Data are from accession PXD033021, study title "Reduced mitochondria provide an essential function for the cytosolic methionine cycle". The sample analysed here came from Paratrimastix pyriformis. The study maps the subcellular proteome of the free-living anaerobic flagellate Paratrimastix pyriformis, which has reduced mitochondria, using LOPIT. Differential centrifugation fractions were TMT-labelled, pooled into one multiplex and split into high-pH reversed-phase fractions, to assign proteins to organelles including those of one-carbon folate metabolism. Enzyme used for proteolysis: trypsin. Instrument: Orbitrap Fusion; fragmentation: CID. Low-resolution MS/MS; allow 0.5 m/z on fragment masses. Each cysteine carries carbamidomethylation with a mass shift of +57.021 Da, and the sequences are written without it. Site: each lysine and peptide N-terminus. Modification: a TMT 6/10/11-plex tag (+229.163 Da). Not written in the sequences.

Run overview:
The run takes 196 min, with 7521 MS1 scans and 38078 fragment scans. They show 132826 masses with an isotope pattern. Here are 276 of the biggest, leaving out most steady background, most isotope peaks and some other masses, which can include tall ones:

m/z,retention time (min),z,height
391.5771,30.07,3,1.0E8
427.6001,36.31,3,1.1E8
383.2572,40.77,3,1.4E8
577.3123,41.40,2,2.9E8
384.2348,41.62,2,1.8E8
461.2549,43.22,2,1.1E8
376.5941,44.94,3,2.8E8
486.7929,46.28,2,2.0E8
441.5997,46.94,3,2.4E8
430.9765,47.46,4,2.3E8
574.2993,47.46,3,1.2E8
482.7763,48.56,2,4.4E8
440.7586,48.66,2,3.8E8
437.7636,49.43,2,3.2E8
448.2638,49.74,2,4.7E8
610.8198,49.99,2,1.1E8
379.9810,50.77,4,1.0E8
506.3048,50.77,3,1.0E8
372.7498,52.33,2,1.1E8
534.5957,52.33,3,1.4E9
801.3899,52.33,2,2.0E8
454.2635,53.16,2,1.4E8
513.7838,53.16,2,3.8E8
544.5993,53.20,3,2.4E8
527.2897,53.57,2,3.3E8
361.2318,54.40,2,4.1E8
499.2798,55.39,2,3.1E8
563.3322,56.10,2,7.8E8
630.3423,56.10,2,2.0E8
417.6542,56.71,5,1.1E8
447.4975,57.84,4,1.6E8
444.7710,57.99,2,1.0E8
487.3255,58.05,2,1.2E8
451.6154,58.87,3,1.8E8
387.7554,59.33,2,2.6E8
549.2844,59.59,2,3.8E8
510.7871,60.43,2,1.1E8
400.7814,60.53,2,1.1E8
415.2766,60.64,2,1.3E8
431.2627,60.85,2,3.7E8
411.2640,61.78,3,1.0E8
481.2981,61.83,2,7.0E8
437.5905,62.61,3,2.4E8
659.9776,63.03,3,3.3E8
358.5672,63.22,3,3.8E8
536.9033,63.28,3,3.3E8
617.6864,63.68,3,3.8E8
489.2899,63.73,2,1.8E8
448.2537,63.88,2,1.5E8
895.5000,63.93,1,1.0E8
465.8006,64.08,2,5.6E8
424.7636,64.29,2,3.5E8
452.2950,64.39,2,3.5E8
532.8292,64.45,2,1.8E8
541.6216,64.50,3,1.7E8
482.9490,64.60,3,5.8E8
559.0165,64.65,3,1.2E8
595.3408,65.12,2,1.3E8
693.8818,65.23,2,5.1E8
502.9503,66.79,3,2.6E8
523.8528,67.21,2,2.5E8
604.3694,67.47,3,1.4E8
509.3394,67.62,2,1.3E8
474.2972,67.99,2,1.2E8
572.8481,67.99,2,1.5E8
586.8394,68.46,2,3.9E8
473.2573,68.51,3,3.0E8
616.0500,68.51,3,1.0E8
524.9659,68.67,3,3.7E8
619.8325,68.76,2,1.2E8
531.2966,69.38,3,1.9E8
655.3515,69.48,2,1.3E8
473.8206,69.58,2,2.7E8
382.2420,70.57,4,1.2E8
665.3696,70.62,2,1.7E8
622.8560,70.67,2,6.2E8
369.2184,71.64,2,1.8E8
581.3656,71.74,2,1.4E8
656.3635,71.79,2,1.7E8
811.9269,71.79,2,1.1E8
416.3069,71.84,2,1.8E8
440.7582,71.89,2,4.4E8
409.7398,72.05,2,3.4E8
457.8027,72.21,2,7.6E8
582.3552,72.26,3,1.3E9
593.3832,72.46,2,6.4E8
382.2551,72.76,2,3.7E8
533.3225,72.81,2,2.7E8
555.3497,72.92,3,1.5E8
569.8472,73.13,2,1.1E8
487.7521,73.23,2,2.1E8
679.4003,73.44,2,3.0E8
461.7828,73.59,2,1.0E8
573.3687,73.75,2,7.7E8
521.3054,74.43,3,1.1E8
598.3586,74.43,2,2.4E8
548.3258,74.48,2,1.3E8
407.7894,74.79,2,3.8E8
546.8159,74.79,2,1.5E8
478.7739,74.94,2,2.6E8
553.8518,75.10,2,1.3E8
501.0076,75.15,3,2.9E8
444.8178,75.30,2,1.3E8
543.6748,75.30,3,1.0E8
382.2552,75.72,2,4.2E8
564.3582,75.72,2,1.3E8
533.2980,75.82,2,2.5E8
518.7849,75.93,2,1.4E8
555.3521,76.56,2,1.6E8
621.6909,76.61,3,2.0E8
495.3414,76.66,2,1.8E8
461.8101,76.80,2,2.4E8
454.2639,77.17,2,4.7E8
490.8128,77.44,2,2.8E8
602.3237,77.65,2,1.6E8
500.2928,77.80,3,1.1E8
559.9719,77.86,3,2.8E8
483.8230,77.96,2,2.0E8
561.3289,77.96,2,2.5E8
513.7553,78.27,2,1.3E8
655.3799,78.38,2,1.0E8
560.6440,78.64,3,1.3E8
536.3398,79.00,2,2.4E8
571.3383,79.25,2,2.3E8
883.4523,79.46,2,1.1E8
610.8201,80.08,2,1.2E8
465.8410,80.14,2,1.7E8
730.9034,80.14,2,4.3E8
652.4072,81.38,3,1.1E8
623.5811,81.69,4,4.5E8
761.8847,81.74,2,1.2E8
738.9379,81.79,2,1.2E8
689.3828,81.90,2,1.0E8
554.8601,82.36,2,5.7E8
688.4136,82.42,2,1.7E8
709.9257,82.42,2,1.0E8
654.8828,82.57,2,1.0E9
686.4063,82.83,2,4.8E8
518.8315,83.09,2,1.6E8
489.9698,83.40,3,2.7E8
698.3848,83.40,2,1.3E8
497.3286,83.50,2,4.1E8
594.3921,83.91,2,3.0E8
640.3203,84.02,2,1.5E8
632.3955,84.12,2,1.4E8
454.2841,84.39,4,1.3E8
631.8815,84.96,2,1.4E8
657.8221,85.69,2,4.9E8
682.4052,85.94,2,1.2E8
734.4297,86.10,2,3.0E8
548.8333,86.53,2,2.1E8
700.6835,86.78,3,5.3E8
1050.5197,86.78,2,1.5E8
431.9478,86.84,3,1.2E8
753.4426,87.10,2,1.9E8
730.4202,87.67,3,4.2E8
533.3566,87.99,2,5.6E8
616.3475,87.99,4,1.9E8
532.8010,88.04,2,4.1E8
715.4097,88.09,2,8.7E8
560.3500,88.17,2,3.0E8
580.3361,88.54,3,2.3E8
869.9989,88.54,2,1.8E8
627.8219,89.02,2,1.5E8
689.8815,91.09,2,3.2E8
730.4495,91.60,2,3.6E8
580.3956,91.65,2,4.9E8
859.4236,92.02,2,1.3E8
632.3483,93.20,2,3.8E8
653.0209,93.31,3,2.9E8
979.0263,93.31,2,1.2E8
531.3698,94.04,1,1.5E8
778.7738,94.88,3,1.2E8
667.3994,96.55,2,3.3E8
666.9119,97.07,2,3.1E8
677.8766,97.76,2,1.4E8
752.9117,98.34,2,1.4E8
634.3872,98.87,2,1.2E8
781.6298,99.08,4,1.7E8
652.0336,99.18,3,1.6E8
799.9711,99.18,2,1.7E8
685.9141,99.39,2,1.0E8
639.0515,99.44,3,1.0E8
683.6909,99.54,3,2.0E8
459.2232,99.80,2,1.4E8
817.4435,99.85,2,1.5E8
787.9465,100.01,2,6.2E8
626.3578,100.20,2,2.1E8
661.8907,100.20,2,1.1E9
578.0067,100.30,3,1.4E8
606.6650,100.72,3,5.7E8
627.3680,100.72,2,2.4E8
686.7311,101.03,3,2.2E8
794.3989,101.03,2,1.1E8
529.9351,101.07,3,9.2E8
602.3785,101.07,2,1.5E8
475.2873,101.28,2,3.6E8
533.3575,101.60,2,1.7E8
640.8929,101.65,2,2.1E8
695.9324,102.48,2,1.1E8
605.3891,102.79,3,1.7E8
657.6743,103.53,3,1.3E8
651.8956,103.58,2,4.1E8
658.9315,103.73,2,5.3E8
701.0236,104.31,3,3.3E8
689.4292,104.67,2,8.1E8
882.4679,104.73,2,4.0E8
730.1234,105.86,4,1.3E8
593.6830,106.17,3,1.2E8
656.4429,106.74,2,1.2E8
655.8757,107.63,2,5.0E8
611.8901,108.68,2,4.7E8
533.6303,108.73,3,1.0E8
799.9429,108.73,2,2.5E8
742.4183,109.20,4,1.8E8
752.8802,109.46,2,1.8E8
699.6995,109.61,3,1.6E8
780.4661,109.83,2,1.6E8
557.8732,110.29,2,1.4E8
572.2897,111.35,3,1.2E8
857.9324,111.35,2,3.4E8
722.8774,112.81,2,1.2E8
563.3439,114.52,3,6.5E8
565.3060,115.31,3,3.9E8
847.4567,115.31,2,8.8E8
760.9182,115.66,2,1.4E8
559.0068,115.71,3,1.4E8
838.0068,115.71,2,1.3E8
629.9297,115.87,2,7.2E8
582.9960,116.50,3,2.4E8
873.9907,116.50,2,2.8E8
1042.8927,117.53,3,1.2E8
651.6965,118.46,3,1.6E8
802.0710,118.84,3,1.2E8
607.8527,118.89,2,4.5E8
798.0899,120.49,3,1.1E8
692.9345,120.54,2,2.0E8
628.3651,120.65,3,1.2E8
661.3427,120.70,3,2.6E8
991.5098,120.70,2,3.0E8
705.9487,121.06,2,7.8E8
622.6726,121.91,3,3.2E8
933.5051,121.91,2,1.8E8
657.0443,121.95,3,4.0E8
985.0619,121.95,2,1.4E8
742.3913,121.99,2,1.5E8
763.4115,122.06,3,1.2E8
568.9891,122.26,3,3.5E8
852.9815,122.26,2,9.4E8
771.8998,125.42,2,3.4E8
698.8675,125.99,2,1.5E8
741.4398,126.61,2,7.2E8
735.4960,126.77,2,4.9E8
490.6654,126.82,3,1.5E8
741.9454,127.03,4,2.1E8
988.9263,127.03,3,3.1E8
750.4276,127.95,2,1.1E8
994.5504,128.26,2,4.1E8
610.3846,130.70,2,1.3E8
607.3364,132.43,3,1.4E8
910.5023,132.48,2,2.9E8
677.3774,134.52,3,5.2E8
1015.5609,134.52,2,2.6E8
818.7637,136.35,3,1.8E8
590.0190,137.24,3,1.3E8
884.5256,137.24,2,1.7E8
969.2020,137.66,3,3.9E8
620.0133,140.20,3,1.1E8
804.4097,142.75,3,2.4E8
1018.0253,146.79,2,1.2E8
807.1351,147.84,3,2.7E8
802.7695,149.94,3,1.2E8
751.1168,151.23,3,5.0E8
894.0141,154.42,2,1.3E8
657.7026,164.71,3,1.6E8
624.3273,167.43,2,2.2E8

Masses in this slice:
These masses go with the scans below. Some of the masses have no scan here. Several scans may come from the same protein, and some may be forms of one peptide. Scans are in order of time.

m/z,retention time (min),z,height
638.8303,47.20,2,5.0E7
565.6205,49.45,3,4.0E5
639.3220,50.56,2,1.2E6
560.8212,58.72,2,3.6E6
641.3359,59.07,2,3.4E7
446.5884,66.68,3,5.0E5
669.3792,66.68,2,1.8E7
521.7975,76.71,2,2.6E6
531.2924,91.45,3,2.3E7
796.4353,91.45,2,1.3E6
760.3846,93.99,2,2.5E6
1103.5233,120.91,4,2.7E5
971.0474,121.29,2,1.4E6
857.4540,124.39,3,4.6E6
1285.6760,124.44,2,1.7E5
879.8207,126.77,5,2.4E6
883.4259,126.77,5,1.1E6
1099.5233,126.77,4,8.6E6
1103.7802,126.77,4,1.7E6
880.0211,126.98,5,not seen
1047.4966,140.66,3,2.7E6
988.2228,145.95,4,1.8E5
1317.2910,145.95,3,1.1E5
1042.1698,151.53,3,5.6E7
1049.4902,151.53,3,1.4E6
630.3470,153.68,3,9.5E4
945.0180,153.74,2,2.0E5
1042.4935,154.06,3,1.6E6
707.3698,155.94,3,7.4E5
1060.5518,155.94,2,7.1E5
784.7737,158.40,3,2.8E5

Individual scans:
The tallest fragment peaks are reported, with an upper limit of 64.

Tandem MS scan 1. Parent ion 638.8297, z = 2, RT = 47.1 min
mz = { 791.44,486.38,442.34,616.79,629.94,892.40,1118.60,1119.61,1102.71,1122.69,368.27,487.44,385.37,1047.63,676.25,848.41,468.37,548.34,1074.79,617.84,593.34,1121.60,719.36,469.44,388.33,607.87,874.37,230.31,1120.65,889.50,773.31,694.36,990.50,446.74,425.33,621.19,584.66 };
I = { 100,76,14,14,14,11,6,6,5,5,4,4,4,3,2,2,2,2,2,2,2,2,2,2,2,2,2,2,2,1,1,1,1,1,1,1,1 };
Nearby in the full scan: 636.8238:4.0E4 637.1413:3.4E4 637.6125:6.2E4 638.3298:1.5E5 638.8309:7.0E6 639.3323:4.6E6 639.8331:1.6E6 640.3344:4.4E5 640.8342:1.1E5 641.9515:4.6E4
Top candidate: GTCQDTPLR
Match confidence: high
Also possible: none in contention
Protein: Membrane-associated protein (PAPYR_1043, A0ABQ8UVC9)
Assigned peaks:
  385.37 y3
  486.38 y4
  388.33 b2
  548.34 b3
  676.25 b4
  791.44 b5
  892.40 b6
  1102.71 b8
  368.27 y3-NH3
  468.37 y4-H2O
  629.94 precursor-H2O 2+
  487.44 y4 isotope

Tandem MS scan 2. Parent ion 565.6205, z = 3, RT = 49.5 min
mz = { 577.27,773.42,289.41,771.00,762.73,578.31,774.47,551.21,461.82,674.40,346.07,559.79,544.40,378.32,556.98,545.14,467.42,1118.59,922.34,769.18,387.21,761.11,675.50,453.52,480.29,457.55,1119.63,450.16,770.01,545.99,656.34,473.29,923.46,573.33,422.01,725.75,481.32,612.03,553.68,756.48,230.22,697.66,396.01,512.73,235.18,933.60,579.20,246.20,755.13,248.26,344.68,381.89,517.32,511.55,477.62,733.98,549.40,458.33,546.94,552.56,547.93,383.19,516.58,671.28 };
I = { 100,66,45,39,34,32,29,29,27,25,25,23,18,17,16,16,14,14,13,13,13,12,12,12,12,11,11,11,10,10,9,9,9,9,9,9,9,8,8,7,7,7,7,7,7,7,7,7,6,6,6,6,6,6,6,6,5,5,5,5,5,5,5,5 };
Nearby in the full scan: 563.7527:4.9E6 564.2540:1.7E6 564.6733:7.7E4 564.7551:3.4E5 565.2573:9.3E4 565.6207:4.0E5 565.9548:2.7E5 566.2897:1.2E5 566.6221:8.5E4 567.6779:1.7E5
Top candidate: DVETVCGQPPHAR
Match confidence: high
Also possible: none in contention
Protein: Membrane-associated protein (PAPYR_1043, A0ABQ8UVC9)
Assigned peaks:
  246.20 y2
  383.19 y3
  480.29 y4
  577.27 y5
  289.41 y5 2+
  381.89 y7 2+
  922.34 y8
  461.82 y8 2+
  511.55 y9 2+
  573.33 b3
  674.40 b4
  773.42 b5
  387.21 b5 2+
  933.60 b6
  467.42 b6 2+
  1118.59 b8
  725.75 b11 2+
  761.11 b12 2+
  656.34 b4-H2O
  578.31 y5 isotope
  675.50 b4 isotope
  774.47 b5 isotope
  923.46 y8 isotope
  1119.63 b8 isotope

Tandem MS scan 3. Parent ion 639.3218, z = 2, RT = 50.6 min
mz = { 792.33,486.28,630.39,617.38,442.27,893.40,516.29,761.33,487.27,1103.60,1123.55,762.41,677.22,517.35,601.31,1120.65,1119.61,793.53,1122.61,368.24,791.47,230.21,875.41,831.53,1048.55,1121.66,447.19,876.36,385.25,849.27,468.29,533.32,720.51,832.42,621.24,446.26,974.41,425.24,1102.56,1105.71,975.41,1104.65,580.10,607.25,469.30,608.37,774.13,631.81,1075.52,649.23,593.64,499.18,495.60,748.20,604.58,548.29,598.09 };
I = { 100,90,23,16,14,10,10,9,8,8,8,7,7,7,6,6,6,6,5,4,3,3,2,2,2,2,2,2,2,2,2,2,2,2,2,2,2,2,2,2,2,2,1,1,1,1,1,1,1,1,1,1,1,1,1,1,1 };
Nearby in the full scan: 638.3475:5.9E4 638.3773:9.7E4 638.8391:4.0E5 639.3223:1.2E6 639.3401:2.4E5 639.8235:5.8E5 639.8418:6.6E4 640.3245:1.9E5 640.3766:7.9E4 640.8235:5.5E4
Top candidate: GTCQ[Deamidated]DTPLR
Match confidence: high
Also possible: none in contention
Protein: Membrane-associated protein (PAPYR_1043, A0ABQ8UVC9)
Assigned peaks:
  385.25 y3
  486.28 y4
  601.31 y5
  677.22 b4
  792.33 b5
  893.40 b6
  1103.60 b8
  368.24 y3-NH3
  875.41 b6-H2O
  630.39 precursor-H2O 2+
  487.27 y4 isotope
  1104.65 b8 isotope

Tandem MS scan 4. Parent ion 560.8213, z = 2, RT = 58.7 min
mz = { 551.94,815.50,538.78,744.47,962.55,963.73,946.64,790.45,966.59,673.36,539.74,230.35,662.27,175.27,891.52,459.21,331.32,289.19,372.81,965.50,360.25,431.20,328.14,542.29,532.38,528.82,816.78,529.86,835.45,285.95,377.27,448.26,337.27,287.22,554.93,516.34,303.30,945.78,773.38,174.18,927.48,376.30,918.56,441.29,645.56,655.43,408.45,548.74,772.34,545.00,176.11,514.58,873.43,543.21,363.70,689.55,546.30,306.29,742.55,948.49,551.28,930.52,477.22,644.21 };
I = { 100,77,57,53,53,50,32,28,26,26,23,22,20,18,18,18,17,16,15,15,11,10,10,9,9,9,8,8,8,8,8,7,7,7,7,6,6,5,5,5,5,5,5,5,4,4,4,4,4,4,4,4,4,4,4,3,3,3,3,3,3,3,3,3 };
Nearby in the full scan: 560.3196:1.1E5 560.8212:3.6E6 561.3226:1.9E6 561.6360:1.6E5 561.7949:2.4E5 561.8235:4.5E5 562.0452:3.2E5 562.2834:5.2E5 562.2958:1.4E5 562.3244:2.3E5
Top candidate: TQTIAAMR
Match confidence: high
Also possible: none in contention
Protein: Membrane-associated protein (PAPYR_1043, A0ABQ8UVC9)
Assigned peaks:
  175.27 y1
  306.29 y2
  377.27 y3
  448.26 y4
  662.27 y6
  790.45 y7
  331.32 b1
  459.21 b2
  673.36 b4
  744.47 b5
  815.50 b6
  946.64 b7
  289.19 y2-NH3
  360.25 y3-NH3
  772.34 y7-H2O
  773.38 y7-NH3
  441.29 b2-H2O
  542.29 b3-H2O
  655.43 b4-H2O
  303.30 a1
  532.38 a3
  918.56 a7
  431.20 a2 or y4-NH3
  551.94 precursor-H2O 2+

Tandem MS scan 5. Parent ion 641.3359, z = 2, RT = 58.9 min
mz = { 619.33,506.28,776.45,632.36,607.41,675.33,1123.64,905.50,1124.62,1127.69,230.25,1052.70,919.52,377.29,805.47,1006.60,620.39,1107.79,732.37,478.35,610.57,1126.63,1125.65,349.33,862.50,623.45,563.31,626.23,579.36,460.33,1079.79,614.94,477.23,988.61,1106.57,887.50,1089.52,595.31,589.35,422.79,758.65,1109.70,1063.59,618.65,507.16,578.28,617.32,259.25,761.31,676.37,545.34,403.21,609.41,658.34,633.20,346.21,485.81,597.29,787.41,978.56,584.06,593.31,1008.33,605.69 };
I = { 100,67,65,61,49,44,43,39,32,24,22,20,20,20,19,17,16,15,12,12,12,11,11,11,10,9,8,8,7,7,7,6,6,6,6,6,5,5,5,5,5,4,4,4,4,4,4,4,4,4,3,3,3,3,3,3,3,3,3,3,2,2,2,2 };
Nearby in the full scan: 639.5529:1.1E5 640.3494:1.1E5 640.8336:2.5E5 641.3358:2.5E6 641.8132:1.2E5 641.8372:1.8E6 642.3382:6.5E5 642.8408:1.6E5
Top candidate: FETPTGGSTR
Match confidence: high
Also possible: none in contention
Protein: Membrane-associated protein (PAPYR_1043, A0ABQ8UVC9)
Assigned peaks:
  477.23 y5
  578.28 y6
  675.33 y7
  776.45 y8
  905.50 y9
  377.29 b1
  506.28 b2
  607.41 b3
  805.47 b5
  862.50 b6
  919.52 b7
  1006.60 b8
  259.25 y2-NH3
  346.21 y3-NH3
  403.21 y4-NH3
  460.33 y5-NH3
  230.25 y5-H2O 2+
  658.34 y7-NH3
  887.50 y9-H2O
  589.35 b3-H2O
  787.41 b5-H2O
  988.61 b8-H2O
  1089.52 b9-H2O
  349.33 a1
  478.35 a2
  579.36 a3
  978.56 a8
  632.36 precursor-H2O 2+
  507.16 b2 isotope

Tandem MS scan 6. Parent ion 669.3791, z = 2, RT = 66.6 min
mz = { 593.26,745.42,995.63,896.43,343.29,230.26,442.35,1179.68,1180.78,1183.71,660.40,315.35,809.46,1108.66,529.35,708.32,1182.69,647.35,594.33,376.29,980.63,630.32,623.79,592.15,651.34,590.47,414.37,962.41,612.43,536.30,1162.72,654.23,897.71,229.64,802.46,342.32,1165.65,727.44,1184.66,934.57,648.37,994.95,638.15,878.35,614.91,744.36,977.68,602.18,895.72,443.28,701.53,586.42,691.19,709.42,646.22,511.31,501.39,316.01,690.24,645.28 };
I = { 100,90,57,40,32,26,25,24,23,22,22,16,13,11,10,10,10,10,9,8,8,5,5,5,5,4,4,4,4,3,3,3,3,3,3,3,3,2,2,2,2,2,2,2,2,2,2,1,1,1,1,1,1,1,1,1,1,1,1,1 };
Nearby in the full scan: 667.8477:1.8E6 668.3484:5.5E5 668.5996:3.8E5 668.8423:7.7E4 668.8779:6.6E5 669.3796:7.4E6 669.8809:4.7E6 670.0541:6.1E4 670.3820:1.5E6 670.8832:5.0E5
Top candidate: IVSTDGCK
Match confidence: high
Also possible: none in contention
Protein: Membrane-associated protein (PAPYR_1043, A0ABQ8UVC9)
Assigned peaks:
  376.29 y1
  536.30 y2
  593.26 y3
  708.32 y4
  809.46 y5
  896.43 y6
  995.63 y7
  343.29 b1
  442.35 b2
  529.35 b3
  630.32 b4
  745.42 b5
  802.46 b6
  962.41 b7
  612.43 b4-H2O
  727.44 b5-H2O
  315.35 a1
  414.37 a2
  501.39 a3
  934.57 a7
  660.40 precursor-H2O 2+
  443.28 b2 isotope
  594.33 y3 isotope
  709.42 y4 isotope

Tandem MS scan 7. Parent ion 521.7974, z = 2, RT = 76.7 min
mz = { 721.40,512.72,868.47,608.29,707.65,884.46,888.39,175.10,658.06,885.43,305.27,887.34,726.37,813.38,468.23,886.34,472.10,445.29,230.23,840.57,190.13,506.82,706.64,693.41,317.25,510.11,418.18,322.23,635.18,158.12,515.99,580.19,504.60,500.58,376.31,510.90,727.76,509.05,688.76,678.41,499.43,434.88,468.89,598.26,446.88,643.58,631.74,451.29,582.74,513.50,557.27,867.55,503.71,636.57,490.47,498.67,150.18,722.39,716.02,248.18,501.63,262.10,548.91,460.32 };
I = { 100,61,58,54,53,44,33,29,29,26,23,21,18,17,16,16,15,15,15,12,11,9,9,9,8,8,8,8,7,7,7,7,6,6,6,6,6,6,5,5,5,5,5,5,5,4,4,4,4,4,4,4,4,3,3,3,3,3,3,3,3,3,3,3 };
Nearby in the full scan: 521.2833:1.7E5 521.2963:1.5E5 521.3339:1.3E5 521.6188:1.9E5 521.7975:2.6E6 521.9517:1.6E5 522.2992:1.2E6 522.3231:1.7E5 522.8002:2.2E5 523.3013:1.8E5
Top candidate: SGAYLFR
Match confidence: high
Also possible: none in contention
Protein: Membrane-associated protein (PAPYR_1043, A0ABQ8UVC9)
Assigned peaks:
  175.10 y1
  322.23 y2
  598.26 y4
  726.37 y6
  317.25 b1
  445.29 b3
  608.29 b4
  721.40 b5
  868.47 b6
  158.12 y1-NH3
  418.18 y3-NH3
  693.41 a5
  512.72 precursor-H2O 2+
  722.39 b5 isotope

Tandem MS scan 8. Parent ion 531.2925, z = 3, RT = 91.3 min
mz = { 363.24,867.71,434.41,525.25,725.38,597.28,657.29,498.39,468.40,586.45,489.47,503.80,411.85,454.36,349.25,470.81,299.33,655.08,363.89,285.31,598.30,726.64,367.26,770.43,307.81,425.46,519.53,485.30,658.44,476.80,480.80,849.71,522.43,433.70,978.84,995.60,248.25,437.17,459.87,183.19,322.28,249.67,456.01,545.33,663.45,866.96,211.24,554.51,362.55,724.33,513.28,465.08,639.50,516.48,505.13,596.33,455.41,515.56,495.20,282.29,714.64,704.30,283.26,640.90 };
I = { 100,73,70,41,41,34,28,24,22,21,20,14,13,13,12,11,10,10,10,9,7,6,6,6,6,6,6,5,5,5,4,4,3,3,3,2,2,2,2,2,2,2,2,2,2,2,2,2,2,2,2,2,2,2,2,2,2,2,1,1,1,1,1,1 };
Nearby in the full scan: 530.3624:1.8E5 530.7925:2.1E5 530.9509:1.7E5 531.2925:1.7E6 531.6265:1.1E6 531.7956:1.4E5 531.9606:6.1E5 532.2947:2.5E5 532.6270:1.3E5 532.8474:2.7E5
Top candidate: HMVQPLATYFR
Match confidence: high
Also possible: none in contention
Protein: Membrane-associated protein (PAPYR_1043, A0ABQ8UVC9)
Assigned peaks:
  322.28 y2
  485.30 y3
  586.45 y4
  657.29 y5
  770.43 y6
  867.71 y7
  434.41 y7 2+
  995.60 y8
  367.26 b1
  249.67 b2 2+
  597.28 b3
  299.33 b3 2+
  725.38 b4
  363.24 b4 2+
  411.85 b5 2+
  468.40 b6 2+
  503.80 b7 2+
  489.47 y8-H2O 2+
  545.33 b8-H2O 2+
  498.39 b2 or y8 2+
  525.25 precursor-H2O 3+
  598.30 b3 isotope
  658.44 y5 isotope

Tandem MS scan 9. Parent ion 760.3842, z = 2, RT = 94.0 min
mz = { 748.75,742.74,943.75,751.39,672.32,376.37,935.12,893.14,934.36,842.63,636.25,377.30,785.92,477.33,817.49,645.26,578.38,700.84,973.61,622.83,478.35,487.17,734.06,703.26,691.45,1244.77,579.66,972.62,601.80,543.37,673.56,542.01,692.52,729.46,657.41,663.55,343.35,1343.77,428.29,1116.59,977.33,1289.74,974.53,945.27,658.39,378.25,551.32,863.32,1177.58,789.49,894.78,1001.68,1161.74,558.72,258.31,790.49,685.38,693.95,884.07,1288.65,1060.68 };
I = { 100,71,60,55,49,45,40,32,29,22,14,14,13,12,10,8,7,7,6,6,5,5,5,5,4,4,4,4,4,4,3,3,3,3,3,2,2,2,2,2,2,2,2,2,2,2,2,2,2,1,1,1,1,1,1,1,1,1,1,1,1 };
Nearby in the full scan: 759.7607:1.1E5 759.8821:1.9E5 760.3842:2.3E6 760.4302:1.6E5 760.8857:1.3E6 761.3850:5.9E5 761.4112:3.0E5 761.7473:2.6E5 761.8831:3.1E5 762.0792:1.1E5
Top candidate: LTVNCPSDQVGT
Match confidence: fairly high
Also possible: none in contention
Protein: Membrane-associated protein (PAPYR_1043, A0ABQ8UVC9)
Assigned peaks:
  703.26 y7
  977.33 y9
  343.35 b1
  543.37 b3
  657.41 b4
  817.49 b5
  1116.59 b8
  1244.77 b9
  1343.77 b10
  973.61 a7
  751.39 precursor-H2O 2+

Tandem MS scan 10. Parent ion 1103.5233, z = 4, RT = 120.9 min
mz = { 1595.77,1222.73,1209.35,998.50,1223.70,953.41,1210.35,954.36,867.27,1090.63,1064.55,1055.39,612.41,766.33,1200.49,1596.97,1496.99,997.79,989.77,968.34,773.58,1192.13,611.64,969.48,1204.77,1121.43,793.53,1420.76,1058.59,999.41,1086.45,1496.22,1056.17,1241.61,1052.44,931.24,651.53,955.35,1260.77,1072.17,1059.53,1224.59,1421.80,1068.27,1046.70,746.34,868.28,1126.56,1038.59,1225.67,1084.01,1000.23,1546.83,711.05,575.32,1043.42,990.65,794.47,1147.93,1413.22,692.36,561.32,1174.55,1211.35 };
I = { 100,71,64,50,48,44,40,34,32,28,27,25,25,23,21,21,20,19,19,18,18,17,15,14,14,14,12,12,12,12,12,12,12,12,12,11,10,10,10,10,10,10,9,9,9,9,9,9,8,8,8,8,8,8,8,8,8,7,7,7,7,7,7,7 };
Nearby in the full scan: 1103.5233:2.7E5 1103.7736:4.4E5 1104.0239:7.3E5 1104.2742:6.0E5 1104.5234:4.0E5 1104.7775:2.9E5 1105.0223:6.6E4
Top candidate: DFTVTCPATPTPTYNVPTTATAGQTVTM[Oxidation]DASTTDCDK
Match confidence: fairly high
Also possible: none in contention
Protein: Membrane-associated protein (PAPYR_1043, A0ABQ8UVC9)
Assigned peaks:
  766.33 y4
  867.27 y5
  968.34 y6
  1055.39 y7
  1126.56 y8
  1241.61 y9
  1209.35 y21 2+
  1496.22 y26 2+
  1546.83 y27 2+
  692.36 b4
  953.41 b6
  1121.43 b8
  561.32 b8 2+
  1222.73 b9
  1420.76 b11
  575.32 b3-H2O
  868.28 y5 isotope
  954.36 b6 isotope
  969.48 y6 isotope
  1223.70 b9 isotope
  1421.80 b11 isotope

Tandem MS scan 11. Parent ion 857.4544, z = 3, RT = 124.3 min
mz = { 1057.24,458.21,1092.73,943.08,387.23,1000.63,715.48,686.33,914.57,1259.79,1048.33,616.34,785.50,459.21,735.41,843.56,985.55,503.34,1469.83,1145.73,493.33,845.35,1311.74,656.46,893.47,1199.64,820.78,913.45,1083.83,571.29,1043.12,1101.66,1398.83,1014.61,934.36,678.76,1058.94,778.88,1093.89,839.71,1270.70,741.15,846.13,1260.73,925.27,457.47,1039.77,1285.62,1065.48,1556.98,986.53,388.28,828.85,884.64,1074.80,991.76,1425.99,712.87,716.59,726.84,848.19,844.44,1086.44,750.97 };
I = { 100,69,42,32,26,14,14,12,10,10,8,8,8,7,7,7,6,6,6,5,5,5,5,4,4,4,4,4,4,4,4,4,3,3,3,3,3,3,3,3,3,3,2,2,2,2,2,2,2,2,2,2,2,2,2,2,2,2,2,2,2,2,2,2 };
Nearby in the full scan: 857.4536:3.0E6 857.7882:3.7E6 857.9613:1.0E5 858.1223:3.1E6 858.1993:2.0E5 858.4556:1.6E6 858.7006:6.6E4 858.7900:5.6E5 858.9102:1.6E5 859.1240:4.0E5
Top candidate: SSVLVQAACNPLSTQVDIAPDR
Match confidence: high
Also possible: none in contention
Protein: Membrane-associated protein (PAPYR_1043, A0ABQ8UVC9)
Assigned peaks:
  387.23 y3
  458.21 y4
  571.29 y5
  686.33 y6
  785.50 y7
  913.45 y8
  457.47 y8 2+
  1014.61 y9
  1101.66 y10
  1311.74 y12
  656.46 y12 2+
  503.34 b3
  616.34 b4
  715.48 b5
  843.56 b6
  914.57 b7
  985.55 b8
  1145.73 b9
  1259.79 b10
  1469.83 b12
  735.41 b12 2+
  1556.98 b13
  778.88 b13 2+
  893.47 b15 2+
  943.08 b16 2+
  1000.63 b17 2+
  1057.24 b18 2+
  1092.73 b19 2+
  388.28 y3 isotope
  459.21 y4 isotope
  716.59 b5 isotope
  844.44 b6 isotope
  986.53 b8 isotope
  1260.73 b10 isotope

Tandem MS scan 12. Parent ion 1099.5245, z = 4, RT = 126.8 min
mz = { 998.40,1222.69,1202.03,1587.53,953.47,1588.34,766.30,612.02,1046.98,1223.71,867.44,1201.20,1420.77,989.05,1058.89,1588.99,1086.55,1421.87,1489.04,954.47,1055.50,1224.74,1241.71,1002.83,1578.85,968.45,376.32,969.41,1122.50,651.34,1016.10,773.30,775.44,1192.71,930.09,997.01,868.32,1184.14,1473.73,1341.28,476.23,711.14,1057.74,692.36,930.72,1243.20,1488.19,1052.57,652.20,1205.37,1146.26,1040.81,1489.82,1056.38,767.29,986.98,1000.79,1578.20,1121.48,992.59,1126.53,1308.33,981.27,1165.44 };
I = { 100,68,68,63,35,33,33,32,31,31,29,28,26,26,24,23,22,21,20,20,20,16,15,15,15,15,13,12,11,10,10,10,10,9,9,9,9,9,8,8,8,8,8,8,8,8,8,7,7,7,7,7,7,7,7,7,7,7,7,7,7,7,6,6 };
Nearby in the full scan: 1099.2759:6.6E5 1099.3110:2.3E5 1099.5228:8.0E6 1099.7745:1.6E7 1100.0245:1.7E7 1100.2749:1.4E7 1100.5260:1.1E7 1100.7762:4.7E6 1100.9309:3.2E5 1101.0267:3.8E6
Against scan 10, this peptide measures about 16.00 Da lighter. Recurring here: that scan's b8, b9, b11, y4, y5, y6, y7 and y8. Shifted by that mass, divided by the ion's charge: that scan's y21 2+ to 1201.20, y26 2+ to 1488.19.
Top candidate: DFTVTCPATPTPTYNVPTTATAGQTVTMDASTTDCDK
Match confidence: fairly high
Also possible: none in contention
Protein: Membrane-associated protein (PAPYR_1043, A0ABQ8UVC9)
Assigned peaks:
  376.32 y1
  651.34 y3
  766.30 y4
  867.44 y5
  968.45 y6
  1055.50 y7
  1126.53 y8
  1473.73 y11
  930.09 y15 2+
  1016.10 y17 2+
  1201.20 y21 2+
  1488.19 y26 2+
  1587.53 y28 2+
  692.36 b4
  953.47 b6
  1121.48 b8
  1222.69 b9
  612.02 b9 2+
  1420.77 b11
  775.44 b5-H2O
  1241.71 y9 or y22-H2O 2+
  767.29 y4 isotope
  868.32 y5 isotope
  954.47 b6 isotope
  1056.38 y7 isotope
  1223.71 b9 isotope
  1421.87 b11 isotope

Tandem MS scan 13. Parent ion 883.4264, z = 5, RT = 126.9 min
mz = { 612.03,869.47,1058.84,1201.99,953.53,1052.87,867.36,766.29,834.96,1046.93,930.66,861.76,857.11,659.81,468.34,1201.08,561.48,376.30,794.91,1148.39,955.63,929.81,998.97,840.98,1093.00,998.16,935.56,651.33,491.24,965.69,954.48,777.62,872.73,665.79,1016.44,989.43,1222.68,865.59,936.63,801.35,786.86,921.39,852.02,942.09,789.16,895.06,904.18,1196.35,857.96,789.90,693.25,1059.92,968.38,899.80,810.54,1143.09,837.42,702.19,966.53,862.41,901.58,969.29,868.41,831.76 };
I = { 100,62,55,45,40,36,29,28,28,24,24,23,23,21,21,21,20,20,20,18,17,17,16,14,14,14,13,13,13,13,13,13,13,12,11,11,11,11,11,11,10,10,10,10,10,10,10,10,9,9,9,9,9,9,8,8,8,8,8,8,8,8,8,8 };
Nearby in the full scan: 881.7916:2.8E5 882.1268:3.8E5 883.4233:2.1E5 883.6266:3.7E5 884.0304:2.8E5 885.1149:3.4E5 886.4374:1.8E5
Top candidate: DFTVTCPATPTPTYNVPTTATAGQTVTM[Oxidation]DASTTDCDK isolated at M+2
Match confidence: medium
Also possible: DFTVTCPATPTPTYN[Deamidated]VPTTATAGQTVTM[Oxidation]DASTTDCDK isolated at M+1 - very low
Protein: Membrane-associated protein (PAPYR_1043, A0ABQ8UVC9)
Assigned peaks under the best match:
  376.30 y1
  491.24 y2
  651.33 y3
  766.29 y4
  867.36 y5
  968.38 y6
  794.91 y12 2+
  953.53 b6
  1222.68 b9
  612.03 b9 2+
  868.41 y5 isotope
  954.48 b6 isotope

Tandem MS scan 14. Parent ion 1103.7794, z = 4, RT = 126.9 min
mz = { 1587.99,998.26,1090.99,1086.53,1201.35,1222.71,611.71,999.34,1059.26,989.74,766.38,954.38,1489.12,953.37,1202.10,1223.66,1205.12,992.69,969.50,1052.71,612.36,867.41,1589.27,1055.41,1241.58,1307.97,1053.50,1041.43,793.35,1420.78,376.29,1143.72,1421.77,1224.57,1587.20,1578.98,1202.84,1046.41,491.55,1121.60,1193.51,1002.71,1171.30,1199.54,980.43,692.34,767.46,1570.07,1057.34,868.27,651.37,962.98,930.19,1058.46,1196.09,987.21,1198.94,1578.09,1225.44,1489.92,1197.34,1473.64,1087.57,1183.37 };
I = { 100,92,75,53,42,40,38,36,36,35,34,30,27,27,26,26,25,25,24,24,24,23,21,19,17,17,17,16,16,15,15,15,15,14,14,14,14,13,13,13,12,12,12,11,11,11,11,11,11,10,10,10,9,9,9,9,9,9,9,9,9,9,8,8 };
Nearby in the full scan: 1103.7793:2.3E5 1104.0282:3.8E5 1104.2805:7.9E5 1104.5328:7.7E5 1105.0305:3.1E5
Top candidate: DFTVTCPATPTPTYNVPTTATAGQTVTM[Oxidation]DASTTDCDK isolated at M+1
Match confidence: fairly high
Also possible: none in contention
Protein: Membrane-associated protein (PAPYR_1043, A0ABQ8UVC9)
Assigned peaks:
  376.29 y1
  651.37 y3
  766.38 y4
  867.41 y5
  1055.41 y7
  1241.58 y9
  1059.26 y18 2+
  692.34 b4
  793.35 b5
  953.37 b6
  1121.60 b8
  1222.71 b9
  1420.78 b11
  998.26 b16 2+
  1183.37 b20 2+
  767.46 y4 isotope
  868.27 y5 isotope
  1223.66 b9 isotope
  1421.77 b11 isotope

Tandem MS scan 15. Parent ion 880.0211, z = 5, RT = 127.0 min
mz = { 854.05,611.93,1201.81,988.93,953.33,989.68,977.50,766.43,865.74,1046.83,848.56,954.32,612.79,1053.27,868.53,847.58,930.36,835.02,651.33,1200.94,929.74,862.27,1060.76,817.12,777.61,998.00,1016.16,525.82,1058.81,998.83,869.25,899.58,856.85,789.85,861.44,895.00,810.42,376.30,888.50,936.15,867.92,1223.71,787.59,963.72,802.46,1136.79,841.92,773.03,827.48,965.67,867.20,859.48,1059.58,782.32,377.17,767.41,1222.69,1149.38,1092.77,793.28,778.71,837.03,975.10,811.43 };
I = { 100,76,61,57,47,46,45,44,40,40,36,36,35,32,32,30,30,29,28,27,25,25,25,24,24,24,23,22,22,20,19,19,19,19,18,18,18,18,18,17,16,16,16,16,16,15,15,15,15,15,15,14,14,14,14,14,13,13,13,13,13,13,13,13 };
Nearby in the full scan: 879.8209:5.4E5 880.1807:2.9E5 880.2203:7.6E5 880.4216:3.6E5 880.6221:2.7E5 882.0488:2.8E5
Top candidate: DFTVTCPATPTPTYNVPTTATAGQTVTMDASTTDCDK isolated at M+1
Match confidence: fairly high
Also possible: none in contention
Protein: Membrane-associated protein (PAPYR_1043, A0ABQ8UVC9)
Assigned peaks:
  376.30 y1
  651.33 y3
  766.43 y4
  965.67 y16 2+
  1016.16 y17 2+
  1200.94 y21 2+
  793.28 b5
  953.33 b6
  1222.69 b9
  767.41 y4 isotope
  954.32 b6 isotope

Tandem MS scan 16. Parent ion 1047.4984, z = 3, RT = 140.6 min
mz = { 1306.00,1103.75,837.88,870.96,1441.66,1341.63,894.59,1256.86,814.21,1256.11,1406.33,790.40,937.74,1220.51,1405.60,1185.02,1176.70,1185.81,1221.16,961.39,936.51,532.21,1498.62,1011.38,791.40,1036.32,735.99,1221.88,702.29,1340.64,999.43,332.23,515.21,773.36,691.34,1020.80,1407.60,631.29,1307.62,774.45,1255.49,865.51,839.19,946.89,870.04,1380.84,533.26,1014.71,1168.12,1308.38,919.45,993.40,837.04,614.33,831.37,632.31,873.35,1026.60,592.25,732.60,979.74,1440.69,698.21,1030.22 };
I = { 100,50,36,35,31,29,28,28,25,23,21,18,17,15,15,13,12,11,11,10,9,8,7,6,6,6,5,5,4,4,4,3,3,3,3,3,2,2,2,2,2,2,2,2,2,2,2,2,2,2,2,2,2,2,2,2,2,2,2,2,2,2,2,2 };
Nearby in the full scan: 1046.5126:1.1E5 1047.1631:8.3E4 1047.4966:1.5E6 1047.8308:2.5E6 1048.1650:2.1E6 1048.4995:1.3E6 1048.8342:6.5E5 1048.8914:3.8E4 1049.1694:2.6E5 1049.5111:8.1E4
Top candidate: YAQVVPEM[Oxidation]TDHPDYEAIYAAVAEANQ
Match confidence: high
Also possible: none in contention
Protein: Thiol peroxidase (PAPYR_3549, A0ABQ8UNY7)
Assigned peaks:
  332.23 y3
  532.21 y5
  631.29 y6
  702.29 y7
  773.36 y8
  936.51 y9
  691.34 b4
  790.40 b5
  1185.02 b18 2+
  1220.51 b19 2+
  1255.49 b20 2+
  1340.64 b22 2+
  1405.60 b23 2+
  515.21 y5-NH3
  999.43 b7-NH3
  1498.62 b11-H2O
  533.26 y5 isotope
  791.40 b5 isotope

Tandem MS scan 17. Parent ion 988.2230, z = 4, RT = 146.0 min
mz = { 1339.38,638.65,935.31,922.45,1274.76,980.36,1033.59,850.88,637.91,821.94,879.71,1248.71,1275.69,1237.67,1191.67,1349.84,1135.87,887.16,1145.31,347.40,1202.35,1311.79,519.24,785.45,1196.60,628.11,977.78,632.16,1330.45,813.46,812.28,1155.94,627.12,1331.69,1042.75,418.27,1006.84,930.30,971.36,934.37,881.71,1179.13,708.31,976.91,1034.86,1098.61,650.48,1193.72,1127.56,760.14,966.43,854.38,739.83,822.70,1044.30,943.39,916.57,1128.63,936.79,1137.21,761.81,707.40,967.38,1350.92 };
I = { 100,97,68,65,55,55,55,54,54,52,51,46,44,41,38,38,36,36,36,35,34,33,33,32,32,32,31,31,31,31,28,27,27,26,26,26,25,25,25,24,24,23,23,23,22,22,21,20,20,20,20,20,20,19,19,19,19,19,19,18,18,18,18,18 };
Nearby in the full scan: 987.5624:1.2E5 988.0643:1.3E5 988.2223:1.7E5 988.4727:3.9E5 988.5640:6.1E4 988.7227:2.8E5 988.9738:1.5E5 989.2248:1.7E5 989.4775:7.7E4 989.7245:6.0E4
Top candidate: YNSGTFGGNFPSLALESESVDAM[Oxidation]PAEVSSQLTAN[Deamidated]GR
Match confidence: fairly high
Also possible: none in contention
Protein: Membrane-associated protein (PAPYR_1043, A0ABQ8UVC9)
Assigned peaks:
  347.40 y3
  418.27 y4
  519.24 y5
  934.37 y9
  1033.59 y10
  1127.56 b9
  1274.76 b10
  916.57 y9-H2O or y18-H2O 2+
  1275.69 b10 isotope

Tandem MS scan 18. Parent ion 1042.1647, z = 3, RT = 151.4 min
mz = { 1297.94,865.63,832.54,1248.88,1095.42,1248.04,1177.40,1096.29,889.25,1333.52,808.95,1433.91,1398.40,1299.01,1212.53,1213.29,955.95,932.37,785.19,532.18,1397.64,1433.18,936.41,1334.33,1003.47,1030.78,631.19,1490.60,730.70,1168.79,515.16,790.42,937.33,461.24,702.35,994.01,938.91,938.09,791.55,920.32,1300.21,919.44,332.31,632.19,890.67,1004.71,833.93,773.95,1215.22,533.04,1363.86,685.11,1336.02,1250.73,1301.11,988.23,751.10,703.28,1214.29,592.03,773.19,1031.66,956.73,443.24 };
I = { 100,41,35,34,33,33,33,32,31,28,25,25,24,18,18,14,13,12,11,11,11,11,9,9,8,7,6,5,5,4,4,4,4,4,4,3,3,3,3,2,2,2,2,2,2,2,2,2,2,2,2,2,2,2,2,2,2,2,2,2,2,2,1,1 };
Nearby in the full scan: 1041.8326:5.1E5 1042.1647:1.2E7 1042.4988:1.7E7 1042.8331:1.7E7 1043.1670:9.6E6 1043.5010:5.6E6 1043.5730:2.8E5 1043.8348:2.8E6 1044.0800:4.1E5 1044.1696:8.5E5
Against scan 16, this peptide measures about 16.00 Da lighter. Shared peaks include that scan's b5, y3, y5, y6, y7 and y9. Shifted by that mass, divided by the ion's charge: scan 16's b19 2+ to 1212.53, b23 2+ to 1397.64.
Top candidate: YAQVVPEMTDHPDYEAIYAAVAEANQ
Match confidence: high
Also possible: none in contention
Protein: Thiol peroxidase (PAPYR_3549, A0ABQ8UNY7)
Assigned peaks:
  332.31 y3
  461.24 y4
  532.18 y5
  631.19 y6
  702.35 y7
  936.41 y9
  790.42 b5
  1248.88 b9
  1095.42 b17 2+
  1212.53 b19 2+
  1248.04 b20 2+
  1397.64 b23 2+
  1433.18 b24 2+
  515.16 y5-NH3
  919.44 y9-NH3
  994.01 b15-H2O 2+
  533.04 y5 isotope
  632.19 y6 isotope
  703.28 y7 isotope
  937.33 y9 isotope

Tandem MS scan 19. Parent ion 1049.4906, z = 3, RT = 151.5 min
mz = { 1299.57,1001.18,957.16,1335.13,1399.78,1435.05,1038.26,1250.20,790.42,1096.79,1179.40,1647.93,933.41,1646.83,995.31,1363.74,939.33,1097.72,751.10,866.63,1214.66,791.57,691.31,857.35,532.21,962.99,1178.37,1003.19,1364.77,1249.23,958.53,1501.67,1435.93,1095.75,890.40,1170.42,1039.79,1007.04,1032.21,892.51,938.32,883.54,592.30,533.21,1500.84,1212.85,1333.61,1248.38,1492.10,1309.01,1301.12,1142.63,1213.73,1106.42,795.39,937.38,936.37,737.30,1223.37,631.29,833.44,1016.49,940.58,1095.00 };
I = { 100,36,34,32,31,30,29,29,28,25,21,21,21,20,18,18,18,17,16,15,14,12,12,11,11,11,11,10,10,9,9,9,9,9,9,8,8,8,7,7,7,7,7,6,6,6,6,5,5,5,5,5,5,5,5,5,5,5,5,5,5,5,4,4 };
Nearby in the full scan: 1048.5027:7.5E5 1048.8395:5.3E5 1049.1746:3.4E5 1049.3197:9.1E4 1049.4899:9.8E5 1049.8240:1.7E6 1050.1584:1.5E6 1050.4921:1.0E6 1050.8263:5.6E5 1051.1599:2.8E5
Top candidate: not identified

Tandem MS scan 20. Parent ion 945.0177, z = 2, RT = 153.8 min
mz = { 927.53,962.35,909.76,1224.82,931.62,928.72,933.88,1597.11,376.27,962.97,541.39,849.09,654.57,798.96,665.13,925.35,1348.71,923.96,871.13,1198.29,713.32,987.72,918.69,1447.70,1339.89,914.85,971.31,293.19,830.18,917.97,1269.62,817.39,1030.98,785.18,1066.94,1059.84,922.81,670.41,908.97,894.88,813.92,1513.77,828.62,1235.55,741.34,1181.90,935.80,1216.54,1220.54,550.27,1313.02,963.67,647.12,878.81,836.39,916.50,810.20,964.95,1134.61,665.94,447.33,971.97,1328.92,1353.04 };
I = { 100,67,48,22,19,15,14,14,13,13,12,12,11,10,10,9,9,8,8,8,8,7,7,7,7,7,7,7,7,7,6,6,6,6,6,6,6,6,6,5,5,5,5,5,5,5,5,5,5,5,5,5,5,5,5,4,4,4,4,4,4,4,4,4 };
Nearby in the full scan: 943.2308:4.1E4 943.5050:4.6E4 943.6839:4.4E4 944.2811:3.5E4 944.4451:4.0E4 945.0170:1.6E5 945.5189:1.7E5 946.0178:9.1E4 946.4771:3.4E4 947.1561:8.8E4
Top candidate: VLVISSVPSLDTGVCN
Match confidence: high
Also possible: none in contention
Protein: Thiol peroxidase (PAPYR_3549, A0ABQ8UNY7)
Assigned peaks:
  293.19 y2
  550.27 y5
  665.13 y6
  962.35 y9
  1235.55 y12
  1348.71 y13
  1447.70 y14
  541.39 b3
  654.57 b4
  741.34 b5
  828.62 b6
  927.53 b7
  1224.82 b10
  1339.89 b11
  1597.11 b14
  909.76 b7-H2O
  665.94 y6 isotope
  928.72 b7 isotope

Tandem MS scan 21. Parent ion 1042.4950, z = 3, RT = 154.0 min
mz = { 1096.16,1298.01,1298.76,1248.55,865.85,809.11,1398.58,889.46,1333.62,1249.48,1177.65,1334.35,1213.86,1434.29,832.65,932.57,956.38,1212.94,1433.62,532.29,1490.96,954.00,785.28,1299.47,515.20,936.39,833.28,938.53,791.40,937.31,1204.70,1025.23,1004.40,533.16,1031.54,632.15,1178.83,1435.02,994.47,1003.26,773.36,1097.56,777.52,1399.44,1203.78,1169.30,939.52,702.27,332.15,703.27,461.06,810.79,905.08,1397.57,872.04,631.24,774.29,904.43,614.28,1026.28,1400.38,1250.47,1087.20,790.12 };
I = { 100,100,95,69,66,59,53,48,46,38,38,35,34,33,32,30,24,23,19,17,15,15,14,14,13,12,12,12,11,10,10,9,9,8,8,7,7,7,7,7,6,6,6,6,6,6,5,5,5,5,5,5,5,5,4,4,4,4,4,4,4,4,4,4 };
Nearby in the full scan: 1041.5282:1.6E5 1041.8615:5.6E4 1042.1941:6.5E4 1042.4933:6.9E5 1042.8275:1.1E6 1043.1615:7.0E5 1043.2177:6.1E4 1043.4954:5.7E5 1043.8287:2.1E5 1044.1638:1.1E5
Relative to scan 18, this peptide measures about 0.99 Da heavier. Recurring here: that scan's b23 2+, b24 2+, y3, y4, y5, y6, y7 and y9.
Top candidate: YAQ[Deamidated]VVPEMTDHPDYEAIYAAVAEANQ
Match confidence: medium
Also possible: none in contention
Protein: Thiol peroxidase (PAPYR_3549, A0ABQ8UNY7), if the peptide is right
Assigned peaks:
  332.15 y3
  461.06 y4
  532.29 y5
  631.24 y6
  702.27 y7
  936.39 y9
  791.40 b5
  1003.26 b15 2+
  1212.94 b19 2+
  1248.55 b20 2+
  1298.01 b21 2+
  1333.62 b22 2+
  1397.57 b23 2+
  1433.62 b24 2+
  515.20 y5-NH3
  614.28 y6-NH3
  1031.54 y10-H2O
  994.47 b15-H2O 2+
  533.16 y5 isotope

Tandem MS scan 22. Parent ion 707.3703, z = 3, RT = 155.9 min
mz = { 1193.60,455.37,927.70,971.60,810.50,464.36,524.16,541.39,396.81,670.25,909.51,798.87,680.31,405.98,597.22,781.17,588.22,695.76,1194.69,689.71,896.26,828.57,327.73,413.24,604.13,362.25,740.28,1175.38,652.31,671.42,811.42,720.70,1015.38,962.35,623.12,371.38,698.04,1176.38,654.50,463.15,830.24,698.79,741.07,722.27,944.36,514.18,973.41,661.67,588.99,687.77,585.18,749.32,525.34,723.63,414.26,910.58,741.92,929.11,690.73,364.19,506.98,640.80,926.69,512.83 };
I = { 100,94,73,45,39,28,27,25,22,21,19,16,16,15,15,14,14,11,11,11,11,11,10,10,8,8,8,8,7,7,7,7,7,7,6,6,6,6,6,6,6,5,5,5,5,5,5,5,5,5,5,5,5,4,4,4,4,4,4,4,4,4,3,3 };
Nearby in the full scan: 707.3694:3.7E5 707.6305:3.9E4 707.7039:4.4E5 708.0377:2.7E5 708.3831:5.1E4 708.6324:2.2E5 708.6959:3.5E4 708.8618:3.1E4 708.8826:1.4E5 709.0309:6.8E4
Relative to scan 20, this peptide measures about 231.07 Da heavier. The peaks in common include scan 20's b3, b4, b6 and b7. Shifted by that mass: that scan's y2 to 524.16 (y4 here), y5 to 781.17 (y7 here), y6 to 896.26 (y8 here), y9 to 1193.60 (y11 here).
Top candidate: VLVISSVPSLDTGVCNAC
Match confidence: high
Also possible: none in contention
Protein: Thiol peroxidase (PAPYR_3549, A0ABQ8UNY7)
Assigned peaks:
  364.19 y3
  524.16 y4
  623.12 y5
  680.31 y6
  781.17 y7
  896.26 y8
  1193.60 y11
  541.39 b3
  654.50 b4
  327.73 b4 2+
  828.57 b6
  927.70 b7
  464.36 b7 2+
  670.25 b11 2+
  798.87 b14 2+
  971.60 b17 2+
  810.50 b6-H2O
  909.51 b7-H2O
  604.13 b10-H2O 2+
  525.34 y4 isotope
  811.42 b6-H2O isotope
  910.58 b7-H2O isotope
  1194.69 y11 isotope

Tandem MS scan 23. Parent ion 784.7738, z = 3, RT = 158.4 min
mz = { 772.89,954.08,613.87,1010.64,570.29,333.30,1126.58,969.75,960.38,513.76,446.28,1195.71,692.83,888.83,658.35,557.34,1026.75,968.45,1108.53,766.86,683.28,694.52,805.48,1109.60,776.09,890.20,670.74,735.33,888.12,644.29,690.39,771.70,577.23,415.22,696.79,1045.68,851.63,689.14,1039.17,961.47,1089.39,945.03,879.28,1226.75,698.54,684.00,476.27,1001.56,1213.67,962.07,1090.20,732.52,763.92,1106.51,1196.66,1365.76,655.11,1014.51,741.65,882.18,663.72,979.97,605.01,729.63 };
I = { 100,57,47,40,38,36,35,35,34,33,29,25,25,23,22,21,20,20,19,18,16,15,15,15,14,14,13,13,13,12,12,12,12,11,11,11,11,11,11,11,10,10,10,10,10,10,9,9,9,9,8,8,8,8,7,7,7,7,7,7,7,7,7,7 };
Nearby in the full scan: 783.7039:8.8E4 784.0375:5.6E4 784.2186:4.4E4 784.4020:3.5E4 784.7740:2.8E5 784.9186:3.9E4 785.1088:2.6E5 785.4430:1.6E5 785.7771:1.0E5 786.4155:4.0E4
Top candidate: TLITPTLGLSGTYDLMLGTR
Match confidence: high
Also possible: none in contention
Protein: Membrane-associated protein (PAPYR_1043, A0ABQ8UVC9)
Assigned peaks:
  333.30 y3
  446.28 y4
  577.23 y5
  690.39 y6
  805.48 y7
  968.45 y8
  1126.58 y10
  1213.67 y11
  663.72 y12 2+
  557.34 b3
  658.35 b4
  969.75 b7
  1026.75 b8
  1226.75 b10
  613.87 b10 2+
  888.83 b15 2+
  954.08 b16 2+
  1010.64 b17 2+
  1039.17 b18 2+
  1365.76 y13-H2O
  605.01 b10-H2O 2+
  945.03 b16-H2O 2+
  1001.56 b17-H2O 2+
  692.83 y13 2+ or b12 2+

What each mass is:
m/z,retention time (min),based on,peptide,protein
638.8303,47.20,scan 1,GTCQDTPLR,Membrane-associated protein (A0ABQ8UVC9)
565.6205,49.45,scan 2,DVETVCGQPPHAR,Membrane-associated protein (A0ABQ8UVC9)
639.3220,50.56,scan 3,GTCQ[Deamidated]DTPLR,Membrane-associated protein (A0ABQ8UVC9)
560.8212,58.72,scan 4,TQTIAAMR,Membrane-associated protein (A0ABQ8UVC9)
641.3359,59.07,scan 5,FETPTGGSTR,Membrane-associated protein (A0ABQ8UVC9)
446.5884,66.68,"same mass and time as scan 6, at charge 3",IVSTDGCK,Membrane-associated protein (A0ABQ8UVC9)
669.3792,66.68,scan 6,IVSTDGCK,Membrane-associated protein (A0ABQ8UVC9)
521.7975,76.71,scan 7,SGAYLFR,Membrane-associated protein (A0ABQ8UVC9)
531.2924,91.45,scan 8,HMVQPLATYFR,Membrane-associated protein (A0ABQ8UVC9)
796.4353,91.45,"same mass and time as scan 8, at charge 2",HMVQPLATYFR,Membrane-associated protein (A0ABQ8UVC9)
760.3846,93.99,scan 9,LTVNCPSDQVGT,Membrane-associated protein (A0ABQ8UVC9)
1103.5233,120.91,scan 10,DFTVTCPATPTPTYNVPTTATAGQTVTM[Oxidation]DASTTDCDK,Membrane-associated protein (A0ABQ8UVC9)
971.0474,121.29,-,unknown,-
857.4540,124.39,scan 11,SSVLVQAACNPLSTQVDIAPDR,Membrane-associated protein (A0ABQ8UVC9)
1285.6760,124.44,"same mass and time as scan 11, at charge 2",SSVLVQAACNPLSTQVDIAPDR,Membrane-associated protein (A0ABQ8UVC9)
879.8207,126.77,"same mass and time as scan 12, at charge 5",DFTVTCPATPTPTYNVPTTATAGQTVTMDASTTDCDK,Membrane-associated protein (A0ABQ8UVC9)
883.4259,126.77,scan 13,DFTVTCPATPTPTYNVPTTATAGQTVTM[Oxidation]DASTTDCDK isolated at M+2 (uncertain),Membrane-associated protein (A0ABQ8UVC9)
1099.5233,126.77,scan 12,DFTVTCPATPTPTYNVPTTATAGQTVTMDASTTDCDK,Membrane-associated protein (A0ABQ8UVC9)
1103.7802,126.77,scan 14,DFTVTCPATPTPTYNVPTTATAGQTVTM[Oxidation]DASTTDCDK isolated at M+1,Membrane-associated protein (A0ABQ8UVC9)
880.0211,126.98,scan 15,DFTVTCPATPTPTYNVPTTATAGQTVTMDASTTDCDK isolated at M+1,Membrane-associated protein (A0ABQ8UVC9)
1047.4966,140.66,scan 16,YAQVVPEM[Oxidation]TDHPDYEAIYAAVAEANQ,Thiol peroxidase (A0ABQ8UNY7)
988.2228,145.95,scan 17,YNSGTFGGNFPSLALESESVDAM[Oxidation]PAEVSSQLTAN[Deamidated]GR,Membrane-associated protein (A0ABQ8UVC9)
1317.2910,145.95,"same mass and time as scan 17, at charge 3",YNSGTFGGNFPSLALESESVDAM[Oxidation]PAEVSSQLTAN[Deamidated]GR,Membrane-associated protein (A0ABQ8UVC9)
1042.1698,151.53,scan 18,YAQVVPEMTDHPDYEAIYAAVAEANQ,Thiol peroxidase (A0ABQ8UNY7)
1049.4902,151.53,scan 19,unknown,-
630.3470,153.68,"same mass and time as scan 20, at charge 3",VLVISSVPSLDTGVCN,Thiol peroxidase (A0ABQ8UNY7)
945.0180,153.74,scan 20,VLVISSVPSLDTGVCN,Thiol peroxidase (A0ABQ8UNY7)
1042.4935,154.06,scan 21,YAQ[Deamidated]VVPEMTDHPDYEAIYAAVAEANQ (uncertain),"Thiol peroxidase (A0ABQ8UNY7), if the peptide is right"
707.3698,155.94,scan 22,VLVISSVPSLDTGVCNAC,Thiol peroxidase (A0ABQ8UNY7)
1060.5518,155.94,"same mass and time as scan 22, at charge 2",VLVISSVPSLDTGVCNAC,Thiol peroxidase (A0ABQ8UNY7)
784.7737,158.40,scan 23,TLITPTLGLSGTYDLMLGTR,Membrane-associated protein (A0ABQ8UVC9)

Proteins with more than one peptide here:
- Scans 1, 2, 3, 4, 5, 6, 7, 8, 9, 10, 11, 12, 13, 14, 15, 17 and 23: 12 peptides of Membrane-associated protein (PAPYR_1043, A0ABQ8UVC9). These scans cover residues 278-297, 300-308, 315-326, 428-449, 552-559, 636-642, 659-671, 690-725, 888-924, 973-980 and 1131-1151 of its 1609 residues.
- Scans 16, 18, 20 and 22: 3 peptides of Thiol peroxidase (PAPYR_3549, A0ABQ8UNY7). These scans cover residues 51-68 and 146-171 of its 171 residues. Scan 21 may belong here too.